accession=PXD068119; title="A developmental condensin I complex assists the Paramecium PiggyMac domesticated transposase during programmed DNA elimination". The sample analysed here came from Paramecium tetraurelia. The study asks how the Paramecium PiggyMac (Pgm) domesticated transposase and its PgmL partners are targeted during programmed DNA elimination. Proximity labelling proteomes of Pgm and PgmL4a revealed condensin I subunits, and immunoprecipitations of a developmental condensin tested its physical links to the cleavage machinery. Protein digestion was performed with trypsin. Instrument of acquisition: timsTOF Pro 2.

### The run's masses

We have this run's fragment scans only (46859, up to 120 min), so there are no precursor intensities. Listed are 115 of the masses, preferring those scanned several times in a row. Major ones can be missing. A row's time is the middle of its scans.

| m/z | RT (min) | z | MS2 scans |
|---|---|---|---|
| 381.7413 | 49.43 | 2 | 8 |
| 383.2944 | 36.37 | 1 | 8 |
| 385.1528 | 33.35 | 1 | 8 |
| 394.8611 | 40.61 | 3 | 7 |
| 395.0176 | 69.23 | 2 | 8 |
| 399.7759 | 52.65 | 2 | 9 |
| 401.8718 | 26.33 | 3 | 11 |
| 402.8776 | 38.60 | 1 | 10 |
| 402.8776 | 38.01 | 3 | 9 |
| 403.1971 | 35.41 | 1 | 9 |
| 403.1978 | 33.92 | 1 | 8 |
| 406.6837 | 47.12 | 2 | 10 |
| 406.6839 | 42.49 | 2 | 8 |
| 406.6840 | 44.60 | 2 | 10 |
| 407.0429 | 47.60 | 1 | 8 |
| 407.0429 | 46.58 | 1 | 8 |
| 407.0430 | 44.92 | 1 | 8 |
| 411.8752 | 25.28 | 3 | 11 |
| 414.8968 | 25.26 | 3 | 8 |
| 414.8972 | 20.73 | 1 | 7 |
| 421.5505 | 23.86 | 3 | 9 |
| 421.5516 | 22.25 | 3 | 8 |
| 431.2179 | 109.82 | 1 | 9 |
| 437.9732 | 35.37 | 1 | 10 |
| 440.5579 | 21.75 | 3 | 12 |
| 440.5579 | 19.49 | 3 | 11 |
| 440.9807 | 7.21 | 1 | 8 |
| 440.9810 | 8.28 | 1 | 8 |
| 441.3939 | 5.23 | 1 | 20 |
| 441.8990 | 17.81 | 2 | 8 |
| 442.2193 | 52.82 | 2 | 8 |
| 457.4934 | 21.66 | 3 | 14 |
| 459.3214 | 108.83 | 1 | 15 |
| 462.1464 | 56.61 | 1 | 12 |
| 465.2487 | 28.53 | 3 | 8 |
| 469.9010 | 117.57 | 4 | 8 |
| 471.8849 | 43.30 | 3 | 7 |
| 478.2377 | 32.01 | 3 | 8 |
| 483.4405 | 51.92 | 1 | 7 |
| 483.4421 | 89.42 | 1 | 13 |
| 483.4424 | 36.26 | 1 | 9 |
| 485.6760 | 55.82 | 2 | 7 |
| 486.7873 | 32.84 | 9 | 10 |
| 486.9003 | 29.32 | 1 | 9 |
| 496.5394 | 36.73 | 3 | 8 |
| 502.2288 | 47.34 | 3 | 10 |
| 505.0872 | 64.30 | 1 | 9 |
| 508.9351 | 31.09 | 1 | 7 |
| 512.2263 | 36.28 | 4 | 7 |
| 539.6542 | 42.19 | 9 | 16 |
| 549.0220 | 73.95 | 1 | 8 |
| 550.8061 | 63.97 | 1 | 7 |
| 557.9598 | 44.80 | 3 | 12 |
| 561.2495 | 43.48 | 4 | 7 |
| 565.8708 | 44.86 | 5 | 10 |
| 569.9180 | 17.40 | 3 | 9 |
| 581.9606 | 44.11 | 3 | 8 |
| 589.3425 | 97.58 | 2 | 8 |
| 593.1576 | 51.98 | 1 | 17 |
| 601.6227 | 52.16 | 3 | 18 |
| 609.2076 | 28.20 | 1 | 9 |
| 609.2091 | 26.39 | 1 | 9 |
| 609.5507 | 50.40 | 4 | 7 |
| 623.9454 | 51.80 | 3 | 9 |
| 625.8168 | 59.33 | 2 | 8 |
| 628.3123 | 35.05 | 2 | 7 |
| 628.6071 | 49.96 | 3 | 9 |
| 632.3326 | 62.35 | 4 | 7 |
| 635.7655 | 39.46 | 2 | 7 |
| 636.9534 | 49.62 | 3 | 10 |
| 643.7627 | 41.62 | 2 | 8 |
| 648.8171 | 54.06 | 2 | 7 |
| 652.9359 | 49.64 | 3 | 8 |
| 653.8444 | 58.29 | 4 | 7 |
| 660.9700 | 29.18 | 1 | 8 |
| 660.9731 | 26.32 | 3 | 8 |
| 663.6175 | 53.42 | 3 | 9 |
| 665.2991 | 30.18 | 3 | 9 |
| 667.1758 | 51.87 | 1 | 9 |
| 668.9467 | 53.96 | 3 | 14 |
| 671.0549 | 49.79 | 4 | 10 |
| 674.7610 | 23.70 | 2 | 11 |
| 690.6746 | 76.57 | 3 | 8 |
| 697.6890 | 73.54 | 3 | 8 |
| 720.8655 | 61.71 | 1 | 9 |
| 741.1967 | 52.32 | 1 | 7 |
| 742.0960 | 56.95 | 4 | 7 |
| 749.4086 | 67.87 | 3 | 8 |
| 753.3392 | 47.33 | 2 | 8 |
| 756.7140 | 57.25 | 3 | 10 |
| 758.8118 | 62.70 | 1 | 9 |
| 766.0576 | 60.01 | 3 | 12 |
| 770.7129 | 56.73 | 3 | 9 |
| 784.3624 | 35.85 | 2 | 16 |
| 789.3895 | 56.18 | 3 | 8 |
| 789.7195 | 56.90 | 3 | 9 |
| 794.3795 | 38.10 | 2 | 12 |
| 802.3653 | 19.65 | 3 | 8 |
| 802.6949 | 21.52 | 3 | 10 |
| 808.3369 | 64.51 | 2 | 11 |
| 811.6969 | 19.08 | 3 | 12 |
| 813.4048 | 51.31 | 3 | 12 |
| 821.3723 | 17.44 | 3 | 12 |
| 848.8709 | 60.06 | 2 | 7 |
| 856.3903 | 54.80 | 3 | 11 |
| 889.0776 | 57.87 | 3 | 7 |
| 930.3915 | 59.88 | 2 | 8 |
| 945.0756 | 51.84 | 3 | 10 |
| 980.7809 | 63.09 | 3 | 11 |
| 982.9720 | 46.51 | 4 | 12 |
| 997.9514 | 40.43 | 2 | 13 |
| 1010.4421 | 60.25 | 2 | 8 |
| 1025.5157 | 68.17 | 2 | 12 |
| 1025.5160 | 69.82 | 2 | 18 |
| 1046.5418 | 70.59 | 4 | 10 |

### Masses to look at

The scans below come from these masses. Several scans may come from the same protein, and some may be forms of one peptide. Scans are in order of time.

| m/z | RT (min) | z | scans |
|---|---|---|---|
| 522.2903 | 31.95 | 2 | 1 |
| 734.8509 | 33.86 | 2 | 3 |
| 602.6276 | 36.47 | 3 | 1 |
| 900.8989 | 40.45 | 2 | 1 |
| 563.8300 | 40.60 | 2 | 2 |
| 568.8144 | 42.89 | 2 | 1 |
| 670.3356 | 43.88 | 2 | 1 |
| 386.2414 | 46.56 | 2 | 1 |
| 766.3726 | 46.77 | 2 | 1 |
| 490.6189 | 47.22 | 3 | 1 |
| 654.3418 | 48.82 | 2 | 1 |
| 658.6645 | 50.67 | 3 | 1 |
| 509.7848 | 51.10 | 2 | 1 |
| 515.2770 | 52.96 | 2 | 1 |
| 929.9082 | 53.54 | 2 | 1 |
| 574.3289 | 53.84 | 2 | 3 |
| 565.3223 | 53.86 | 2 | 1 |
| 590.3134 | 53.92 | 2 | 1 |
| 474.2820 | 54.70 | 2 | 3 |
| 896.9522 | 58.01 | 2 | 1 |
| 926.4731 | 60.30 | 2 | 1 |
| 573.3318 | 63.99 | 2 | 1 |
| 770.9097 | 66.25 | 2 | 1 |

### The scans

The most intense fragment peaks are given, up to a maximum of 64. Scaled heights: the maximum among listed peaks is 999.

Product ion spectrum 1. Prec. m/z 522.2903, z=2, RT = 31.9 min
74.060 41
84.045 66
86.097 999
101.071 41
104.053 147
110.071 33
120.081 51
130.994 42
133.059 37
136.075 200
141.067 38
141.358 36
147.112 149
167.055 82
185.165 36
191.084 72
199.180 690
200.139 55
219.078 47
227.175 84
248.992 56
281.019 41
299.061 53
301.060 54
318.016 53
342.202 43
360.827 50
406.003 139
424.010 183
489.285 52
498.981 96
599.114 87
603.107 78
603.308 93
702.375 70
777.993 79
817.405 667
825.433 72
Peak assignments:
86.097	Imm-L/I
199.180	a2
817.405	y7
147.112	y1
603.308	y5
227.175	b2
702.375	y6
84.045	Imm-Q-NH3
342.202	b3
101.071	Imm-Q
What it could be:
* LIDVDQNVK (very likely, 90%)

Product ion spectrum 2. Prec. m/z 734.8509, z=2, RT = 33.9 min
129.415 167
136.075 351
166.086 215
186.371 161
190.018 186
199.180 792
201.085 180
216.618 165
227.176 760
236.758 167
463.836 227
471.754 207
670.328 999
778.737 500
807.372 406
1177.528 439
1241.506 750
Peak assignments:
199.180	a2
227.176	b2
1241.506	y11
1177.528	y11-CH4SO
807.372	y7
What it could be:
* LIAESM(+15.99)AGFNNER with an M+1 precursor (long shot, 35%)

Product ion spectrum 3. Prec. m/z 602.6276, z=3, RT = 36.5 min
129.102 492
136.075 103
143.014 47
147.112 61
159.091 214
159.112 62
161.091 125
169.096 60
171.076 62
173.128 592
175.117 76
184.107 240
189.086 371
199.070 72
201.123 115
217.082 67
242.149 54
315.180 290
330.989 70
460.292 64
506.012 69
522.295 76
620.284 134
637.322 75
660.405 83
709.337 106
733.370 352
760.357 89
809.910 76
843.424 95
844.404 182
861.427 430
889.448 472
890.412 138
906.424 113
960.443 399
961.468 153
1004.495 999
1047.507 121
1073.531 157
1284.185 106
Peak assignments:
960.443	y8
189.086	b2
844.404	y15-NH3²⁺
1073.531	y9
161.091	a2
709.337	y12²⁺
136.075	Imm-Y
522.295	y4
175.117	y1
637.322	y5
171.076	b2-H2O
What it could be:
* TSVTSEQIAHDDLYAR (very likely, 90%)

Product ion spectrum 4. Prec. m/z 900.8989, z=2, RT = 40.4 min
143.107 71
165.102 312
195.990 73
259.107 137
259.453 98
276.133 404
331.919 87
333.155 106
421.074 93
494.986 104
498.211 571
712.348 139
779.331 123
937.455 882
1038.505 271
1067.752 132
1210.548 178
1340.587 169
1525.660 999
Peak assignments:
1525.660	y13
937.455	y7
498.211	y3
276.133	b2
1038.505	y8
1210.548	y10
712.348	y5
259.107	b2-NH3
333.155	b3
What it could be:
* FQGEEGDTPQTIYC(+57.02)R (near certain, 99%)

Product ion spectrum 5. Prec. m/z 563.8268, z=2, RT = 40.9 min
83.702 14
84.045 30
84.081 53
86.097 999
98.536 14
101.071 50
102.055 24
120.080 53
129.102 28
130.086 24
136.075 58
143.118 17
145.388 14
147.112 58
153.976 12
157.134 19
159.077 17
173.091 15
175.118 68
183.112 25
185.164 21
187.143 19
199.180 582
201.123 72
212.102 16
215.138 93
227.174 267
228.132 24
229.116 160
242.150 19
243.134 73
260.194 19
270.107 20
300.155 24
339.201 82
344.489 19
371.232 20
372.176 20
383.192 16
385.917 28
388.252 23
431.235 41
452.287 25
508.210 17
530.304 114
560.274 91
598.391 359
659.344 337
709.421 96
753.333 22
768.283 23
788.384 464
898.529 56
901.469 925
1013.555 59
Peak assignments:
86.097	Imm-L/I
598.391	y5
229.116	b2
709.421	y6-NH3
339.201	internal-QPI
201.123	a2
1013.555	y9
147.112	y1
898.529	y8
84.081	Imm-K-NH3
101.071	Imm-Q
84.045	Imm-Q-NH3
129.102	y1-H2O
130.086	y1-NH3
300.155	b3
388.252	y3
371.232	y3-NH3
260.194	y2
383.192	b4-H2O
What it could be:
* IDATQPIQIK (near certain, 99%)

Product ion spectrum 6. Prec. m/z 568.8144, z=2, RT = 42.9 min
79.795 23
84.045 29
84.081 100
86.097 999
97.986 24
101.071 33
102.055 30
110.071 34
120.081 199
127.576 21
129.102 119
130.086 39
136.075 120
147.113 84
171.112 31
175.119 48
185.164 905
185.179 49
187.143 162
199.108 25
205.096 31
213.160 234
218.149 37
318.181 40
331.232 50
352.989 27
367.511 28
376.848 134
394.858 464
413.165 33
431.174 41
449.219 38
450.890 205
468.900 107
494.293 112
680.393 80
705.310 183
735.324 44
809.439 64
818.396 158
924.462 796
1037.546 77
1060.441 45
Peak assignments:
86.097	Imm-L/I
185.164	a2
924.462	y8
213.160	b2
136.075	Imm-Y
129.102	y1-H2O
494.293	y4
84.081	Imm-K-NH3
147.113	y1
680.393	y6
1037.546	y9
809.439	y7
331.232	y3
431.174	internal-DESV
130.086	y1-NH3
218.149	y2
102.055	Imm-E
84.045	Imm-E-H2O
What it could be:
* VIDESVYLAK (near certain, 99%)

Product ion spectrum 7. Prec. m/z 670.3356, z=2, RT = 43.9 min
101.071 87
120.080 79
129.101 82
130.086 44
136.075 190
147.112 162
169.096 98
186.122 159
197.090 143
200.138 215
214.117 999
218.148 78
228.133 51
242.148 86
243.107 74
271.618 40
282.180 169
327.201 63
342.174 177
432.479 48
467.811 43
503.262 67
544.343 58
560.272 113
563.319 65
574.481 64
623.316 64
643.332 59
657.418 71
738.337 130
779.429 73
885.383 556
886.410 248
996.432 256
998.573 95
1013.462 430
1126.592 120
Peak assignments:
214.117	b2
1013.462	y8
996.432	y8-NH3
200.138	y2-H2O
136.075	Imm-Y
147.112	y1
186.122	a2
197.090	b2-NH3
738.337	y6
101.071	Imm-Q
242.148	internal-IQ
129.101	y1-H2O
120.080	Imm-F
218.148	y2
243.107	internal-QN
503.262	internal-NIQF
623.316	y5
327.201	b3
228.133	internal-NI
130.086	y1-NH3
What it could be:
* VNIQFDQNYAK (near certain, 99%)

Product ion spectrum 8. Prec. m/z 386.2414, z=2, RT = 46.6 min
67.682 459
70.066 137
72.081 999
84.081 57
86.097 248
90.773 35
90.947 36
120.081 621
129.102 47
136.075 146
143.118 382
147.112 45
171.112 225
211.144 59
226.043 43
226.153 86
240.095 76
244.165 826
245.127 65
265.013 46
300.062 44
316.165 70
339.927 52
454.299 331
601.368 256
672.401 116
Peak assignments:
72.081	Imm-V
244.165	y2
120.081	Imm-F
143.118	a2
454.299	y4
601.368	y5
86.097	Imm-L/I
171.112	b2
70.066	Imm-P
672.401	y6
226.153	y2-H2O
316.165	internal-AFP
245.127	internal-FP
211.144	internal-PL
84.081	Imm-K-NH3
129.102	y1-H2O
147.112	y1
What it could be:
* VAFPLPK (very likely, 90%)

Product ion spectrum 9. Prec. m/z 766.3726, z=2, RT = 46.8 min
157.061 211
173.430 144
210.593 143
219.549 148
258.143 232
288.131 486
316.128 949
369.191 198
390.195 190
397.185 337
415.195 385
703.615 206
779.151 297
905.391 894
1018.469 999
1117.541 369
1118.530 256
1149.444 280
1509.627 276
Peak assignments:
1018.469	y9
316.128	b2
905.391	y8
288.131	a2
415.195	b3
1117.541	y10
397.185	b3-H2O
258.143	y2-NH3
390.195	y3
What it could be:
* EWVVISNENADQK (very likely, 90%)

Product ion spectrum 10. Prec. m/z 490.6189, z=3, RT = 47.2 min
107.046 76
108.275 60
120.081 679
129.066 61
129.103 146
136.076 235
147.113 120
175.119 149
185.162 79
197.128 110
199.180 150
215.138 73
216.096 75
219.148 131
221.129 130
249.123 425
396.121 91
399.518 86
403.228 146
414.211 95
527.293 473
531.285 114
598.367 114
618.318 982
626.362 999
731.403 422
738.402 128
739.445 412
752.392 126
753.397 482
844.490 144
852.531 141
Peak assignments:
626.362	b5
618.318	y5
527.293	b4
731.403	y6
739.445	b6
175.119	y1
403.228	y3
844.490	y7
852.531	b7
531.285	y4
598.367	a5
414.211	b3
216.096	internal-SQ
What it could be:
* RQELVLLSQVER (near certain, 99%)

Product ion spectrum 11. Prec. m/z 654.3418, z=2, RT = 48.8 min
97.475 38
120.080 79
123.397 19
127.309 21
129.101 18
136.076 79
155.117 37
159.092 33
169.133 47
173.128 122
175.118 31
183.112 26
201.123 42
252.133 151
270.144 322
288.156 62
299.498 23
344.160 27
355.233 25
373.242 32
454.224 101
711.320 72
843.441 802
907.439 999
Peak assignments:
907.439	y7
843.441	y7-CH4SO
270.144	b3-H2O
173.128	a2
454.224	y7²⁺
120.080	Imm-F
711.320	y5
288.156	b3
201.123	b2
175.118	y1
344.160	internal-PVM(+15.99)
183.112	b2-H2O
What it could be:
* LSSIPVM(+15.99)FNQR (near certain, 99%)

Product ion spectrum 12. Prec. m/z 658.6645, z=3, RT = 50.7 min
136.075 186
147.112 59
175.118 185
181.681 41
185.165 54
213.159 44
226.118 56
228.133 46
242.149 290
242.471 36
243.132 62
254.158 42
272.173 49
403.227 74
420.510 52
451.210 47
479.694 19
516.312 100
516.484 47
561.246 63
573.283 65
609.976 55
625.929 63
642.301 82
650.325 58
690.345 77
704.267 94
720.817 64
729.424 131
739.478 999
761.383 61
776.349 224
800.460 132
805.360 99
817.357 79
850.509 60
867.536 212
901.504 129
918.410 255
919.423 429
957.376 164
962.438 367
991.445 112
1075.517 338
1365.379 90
Peak assignments:
175.118	y1
800.460	y7
729.424	y6
901.504	y8
516.312	y4
704.267	b6
817.357	b7
403.227	y3
226.118	b2-H2O
What it could be:
* DKEESDIQQTANVLVER (near certain, 99%)

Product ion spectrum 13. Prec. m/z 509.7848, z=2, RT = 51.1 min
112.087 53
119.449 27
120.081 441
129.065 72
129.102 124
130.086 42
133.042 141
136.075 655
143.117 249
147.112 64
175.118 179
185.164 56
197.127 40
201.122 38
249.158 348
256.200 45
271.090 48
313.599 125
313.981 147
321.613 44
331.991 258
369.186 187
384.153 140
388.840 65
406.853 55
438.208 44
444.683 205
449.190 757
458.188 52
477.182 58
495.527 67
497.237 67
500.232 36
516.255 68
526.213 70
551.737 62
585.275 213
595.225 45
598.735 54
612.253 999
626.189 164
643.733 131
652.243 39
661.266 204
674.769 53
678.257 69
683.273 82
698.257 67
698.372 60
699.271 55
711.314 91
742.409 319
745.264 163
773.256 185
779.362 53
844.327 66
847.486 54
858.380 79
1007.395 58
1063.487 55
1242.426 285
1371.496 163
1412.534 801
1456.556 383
Peak assignments: no assignments
What it could be: none found

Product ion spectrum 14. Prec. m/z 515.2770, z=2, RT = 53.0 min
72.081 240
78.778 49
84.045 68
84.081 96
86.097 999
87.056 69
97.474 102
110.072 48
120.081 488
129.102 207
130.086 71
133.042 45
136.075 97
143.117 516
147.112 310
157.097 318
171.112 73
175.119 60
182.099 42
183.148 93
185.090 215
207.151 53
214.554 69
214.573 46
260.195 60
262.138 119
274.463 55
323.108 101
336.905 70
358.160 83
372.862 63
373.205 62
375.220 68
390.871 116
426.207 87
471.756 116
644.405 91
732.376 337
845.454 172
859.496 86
Peak assignments:
86.097	Imm-L/I
732.376	y6
157.097	a2
147.112	y1
185.090	b2
129.102	y1-H2O
845.454	y7
262.138	y2
471.756	y8²⁺
84.081	Imm-K-NH3
358.160	internal-IDE
130.086	y1-NH3
375.220	y3
84.045	Imm-E-H2O
What it could be:
* SPIDEIIDK (very likely, 95%)

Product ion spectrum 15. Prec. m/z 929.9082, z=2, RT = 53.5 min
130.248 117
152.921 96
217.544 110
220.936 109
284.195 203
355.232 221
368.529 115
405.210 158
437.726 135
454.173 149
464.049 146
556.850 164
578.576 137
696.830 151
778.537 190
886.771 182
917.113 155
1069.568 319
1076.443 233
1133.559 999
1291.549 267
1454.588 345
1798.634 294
Peak assignments:
1454.588	y11
1291.549	y10
1076.443	y8
405.210	b3
What it could be:
* QYLYSQC(+57.02)ESYFTNR (toss-up, 60%)

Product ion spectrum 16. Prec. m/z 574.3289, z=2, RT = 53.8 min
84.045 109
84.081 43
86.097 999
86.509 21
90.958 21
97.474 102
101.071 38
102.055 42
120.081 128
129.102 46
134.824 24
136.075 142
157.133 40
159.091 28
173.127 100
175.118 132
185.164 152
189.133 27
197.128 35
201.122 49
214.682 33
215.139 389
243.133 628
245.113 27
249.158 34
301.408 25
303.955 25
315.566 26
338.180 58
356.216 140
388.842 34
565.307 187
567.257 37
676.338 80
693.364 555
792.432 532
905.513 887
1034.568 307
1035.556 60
Peak assignments:
86.097	Imm-L/I
905.513	y7
243.133	b2
693.364	y5
792.432	y6
215.139	a2
565.307	y4
136.075	Imm-Y
356.216	b3
175.118	y1
84.045	Imm-E-H2O
676.338	y5-NH3
338.180	y2
102.055	Imm-E
101.071	Imm-Q
What it could be:
* IELVQNLYR (near certain, 99%)

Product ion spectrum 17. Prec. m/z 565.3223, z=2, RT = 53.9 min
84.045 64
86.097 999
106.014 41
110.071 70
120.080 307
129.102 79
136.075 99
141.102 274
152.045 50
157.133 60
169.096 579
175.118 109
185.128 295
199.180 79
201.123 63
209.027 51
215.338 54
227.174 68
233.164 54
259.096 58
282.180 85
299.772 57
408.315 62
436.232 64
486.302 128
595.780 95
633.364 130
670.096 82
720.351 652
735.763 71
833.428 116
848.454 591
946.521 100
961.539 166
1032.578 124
Peak assignments:
86.097	Imm-L/I
848.454	y7
169.096	b2
120.080	Imm-F
185.128	internal-AL
141.102	a2
961.539	y8
633.364	y5
486.302	y4
1032.578	y9
175.118	y1
282.180	b3
84.045	Imm-Q-NH3
201.123	internal-LS
157.133	internal-AL-CO
What it could be:
* PALSQFPTLR (near certain, 99%)

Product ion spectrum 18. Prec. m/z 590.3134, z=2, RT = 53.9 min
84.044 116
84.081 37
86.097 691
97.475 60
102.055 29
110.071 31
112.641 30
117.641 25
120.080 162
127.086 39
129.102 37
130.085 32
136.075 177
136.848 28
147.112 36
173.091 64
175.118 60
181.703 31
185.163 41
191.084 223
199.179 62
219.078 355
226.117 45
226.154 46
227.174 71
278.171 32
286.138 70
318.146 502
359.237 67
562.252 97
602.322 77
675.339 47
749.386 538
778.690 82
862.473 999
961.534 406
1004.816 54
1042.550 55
Peak assignments:
862.473	y7
86.097	Imm-L/I
749.386	y6
318.146	b3
961.534	y8
219.078	b2
191.084	a2
120.080	Imm-F
84.044	Imm-Q-NH3
602.322	y5
359.237	y3
175.118	y1
What it could be:
* M(+15.99)AVIFQDALR (near certain, 99%)

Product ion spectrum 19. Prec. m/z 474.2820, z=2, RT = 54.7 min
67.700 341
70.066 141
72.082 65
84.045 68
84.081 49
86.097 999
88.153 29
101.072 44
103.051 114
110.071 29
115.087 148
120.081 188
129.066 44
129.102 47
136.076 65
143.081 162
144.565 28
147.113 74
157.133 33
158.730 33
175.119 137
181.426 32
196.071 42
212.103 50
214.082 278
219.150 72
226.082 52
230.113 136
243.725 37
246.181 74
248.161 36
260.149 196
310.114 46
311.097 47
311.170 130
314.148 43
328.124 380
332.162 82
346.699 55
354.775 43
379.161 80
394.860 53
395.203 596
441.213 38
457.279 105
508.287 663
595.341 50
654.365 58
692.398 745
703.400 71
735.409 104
Peak assignments:
86.097	Imm-L/I
692.398	y6
120.081	Imm-F
143.081	b2
115.087	a2
70.066	Imm-P
332.162	internal-PSF
147.113	y1
346.699	y6²⁺
595.341	y5
84.081	Imm-K-NH3
129.102	y1-H2O
314.148	internal-PSF-H2O
248.161	y2
What it could be:
* AALPSFLTK (toss-up, 60%)

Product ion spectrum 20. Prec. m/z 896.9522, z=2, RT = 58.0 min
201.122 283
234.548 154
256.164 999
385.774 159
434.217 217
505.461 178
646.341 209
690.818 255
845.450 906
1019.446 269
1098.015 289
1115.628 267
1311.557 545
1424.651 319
Peak assignments:
256.164	b3
1311.557	y11
1424.651	y12
1019.446	y9
434.217	y4
What it could be:
* AALILYEDNQDIDATK (very likely, 90%)

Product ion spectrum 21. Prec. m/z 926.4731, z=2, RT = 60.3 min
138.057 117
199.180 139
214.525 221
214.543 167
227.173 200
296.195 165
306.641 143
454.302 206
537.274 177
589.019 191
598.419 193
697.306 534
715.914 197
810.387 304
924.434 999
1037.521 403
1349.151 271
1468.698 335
Peak assignments:
924.434	y7
697.306	y5
1037.521	y8
810.387	y6
227.173	b2
537.274	y4
296.195	b3-H2O
199.180	a2
What it could be:
* ILSASTNQLNLC(+57.02)SFQR (very likely, 90%)

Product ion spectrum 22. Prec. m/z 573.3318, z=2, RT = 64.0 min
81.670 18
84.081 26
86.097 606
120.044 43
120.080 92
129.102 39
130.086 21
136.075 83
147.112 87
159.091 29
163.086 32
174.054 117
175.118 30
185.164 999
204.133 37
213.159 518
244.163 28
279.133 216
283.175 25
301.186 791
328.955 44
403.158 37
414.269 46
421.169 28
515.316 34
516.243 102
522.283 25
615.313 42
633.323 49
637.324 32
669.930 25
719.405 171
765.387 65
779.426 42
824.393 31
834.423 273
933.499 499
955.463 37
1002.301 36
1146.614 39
Peak assignments:
185.164	a2
301.186	y3
86.097	Imm-L/I
213.159	b2
933.499	y9
719.405	y7
120.080	Imm-F
147.112	y1
414.269	y4
129.102	y1-H2O
204.133	y2
515.316	y5
421.169	internal-DGFT
84.081	Imm-K-NH3
283.175	y3-H2O
130.086	y1-NH3
What it could be:
* VIVDGFTLPGK (near certain, 99%)

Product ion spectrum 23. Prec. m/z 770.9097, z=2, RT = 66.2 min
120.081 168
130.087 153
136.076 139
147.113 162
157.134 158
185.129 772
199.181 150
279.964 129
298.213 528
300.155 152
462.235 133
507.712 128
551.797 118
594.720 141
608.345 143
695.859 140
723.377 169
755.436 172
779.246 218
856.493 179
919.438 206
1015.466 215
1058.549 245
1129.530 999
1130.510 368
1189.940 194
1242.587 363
Peak assignments:
1129.530	y9
185.129	b2
298.213	b3
1242.587	y10
1015.466	y8
723.377	y6
120.081	Imm-F
147.113	y1
157.134	a2
130.087	y1-NH3
608.345	y5
136.076	Imm-Y
462.235	internal-QSFV
What it could be:
* ALLLNYEDQSFVK with an M+1 precursor (near certain, 99%)

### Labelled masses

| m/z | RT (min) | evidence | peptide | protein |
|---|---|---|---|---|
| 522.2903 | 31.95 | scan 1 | LIDVDQNVK | Translocon Sec61/SecY plug domain-containing protein (A0CAX5) |
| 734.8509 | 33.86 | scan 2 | LIAESM(+15.99)AGFNNER with an M+1 precursor (only a guess) | Aminopeptidase (A0DTA8), if the peptide is right |
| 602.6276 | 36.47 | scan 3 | TSVTSEQIAHDDLYAR | Trichocyst matrix protein (A0CQ66) |
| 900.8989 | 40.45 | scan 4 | FQGEEGDTPQTIYC(+57.02)R | Aminopeptidase (A0DTA8) |
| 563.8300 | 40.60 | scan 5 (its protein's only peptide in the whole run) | IDATQPIQIK | Large ribosomal subunit protein uL15/eL18 domain-containing protein (A0C4B5) (rests on one peptide) |
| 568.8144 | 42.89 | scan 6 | VIDESVYLAK | Trichocyst matrix protein (A0CQ66) |
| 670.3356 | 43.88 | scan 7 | VNIQFDQNYAK | Aminopeptidase (A0DTA8) |
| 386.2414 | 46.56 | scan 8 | VAFPLPK | Uncharacterized protein (A0DHI4) |
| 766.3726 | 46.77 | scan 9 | EWVVISNENADQK | Aminopeptidase (A0DTA8) |
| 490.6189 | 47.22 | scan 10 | RQELVLLSQVER | a variant or close relative of Trichocyst matrix protein (A0CQ66) |
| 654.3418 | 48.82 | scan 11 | LSSIPVM(+15.99)FNQR | Aminopeptidase (A0DTA8) |
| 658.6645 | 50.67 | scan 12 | DKEESDIQQTANVLVER | Uncharacterized protein (A0D5L6) |
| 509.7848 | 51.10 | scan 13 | no label | - |
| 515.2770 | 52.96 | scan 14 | SPIDEIIDK | arp3-1 |
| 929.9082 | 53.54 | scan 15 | QYLYSQC(+57.02)ESYFTNR (uncertain) | Aminopeptidase (A0DTA8), if the peptide is right |
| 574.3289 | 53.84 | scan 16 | IELVQNLYR | 60S ribosomal protein L36 (A0CQN0) |
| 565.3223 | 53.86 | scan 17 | PALSQFPTLR | a variant or close relative of Aminopeptidase (A0DTA8) |
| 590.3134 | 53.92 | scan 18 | M(+15.99)AVIFQDALR | Trichocyst matrix protein (A0CQ66) |
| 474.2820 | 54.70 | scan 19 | AALPSFLTK (uncertain) | Uncharacterized protein (A0EDH5), if the peptide is right |
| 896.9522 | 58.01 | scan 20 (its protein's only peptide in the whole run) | AALILYEDNQDIDATK | 60S acidic ribosomal protein P1 (A0CMI6) (rests on one peptide) |
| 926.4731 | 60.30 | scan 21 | ILSASTNQLNLC(+57.02)SFQR | Trichocyst matrix protein (A0CQ66) |
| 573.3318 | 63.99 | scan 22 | VIVDGFTLPGK | Uncharacterized protein (A0D5L6) |
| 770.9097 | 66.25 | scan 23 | ALLLNYEDQSFVK with an M+1 precursor | a variant or close relative of Aminopeptidase (A0DTA8) |

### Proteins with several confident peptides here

- Scans 3, 6, 10, 18 and 21: 5 peptides of Trichocyst matrix protein (GSPATT00009281001, A0CQ66) or of its close relatives.
- Scans 4, 7, 9, 11, 17 and 23: 6 peptides of Aminopeptidase (GSPATT00019968001, A0DTA8) or of its close relatives. Scans 2 and 15 may belong here too.
- Scans 12 and 22: 2 peptides of Uncharacterized protein (GSPATT00013763001, A0D5L6). These scans cover residues 62-72 and 277-293 of its 693 residues.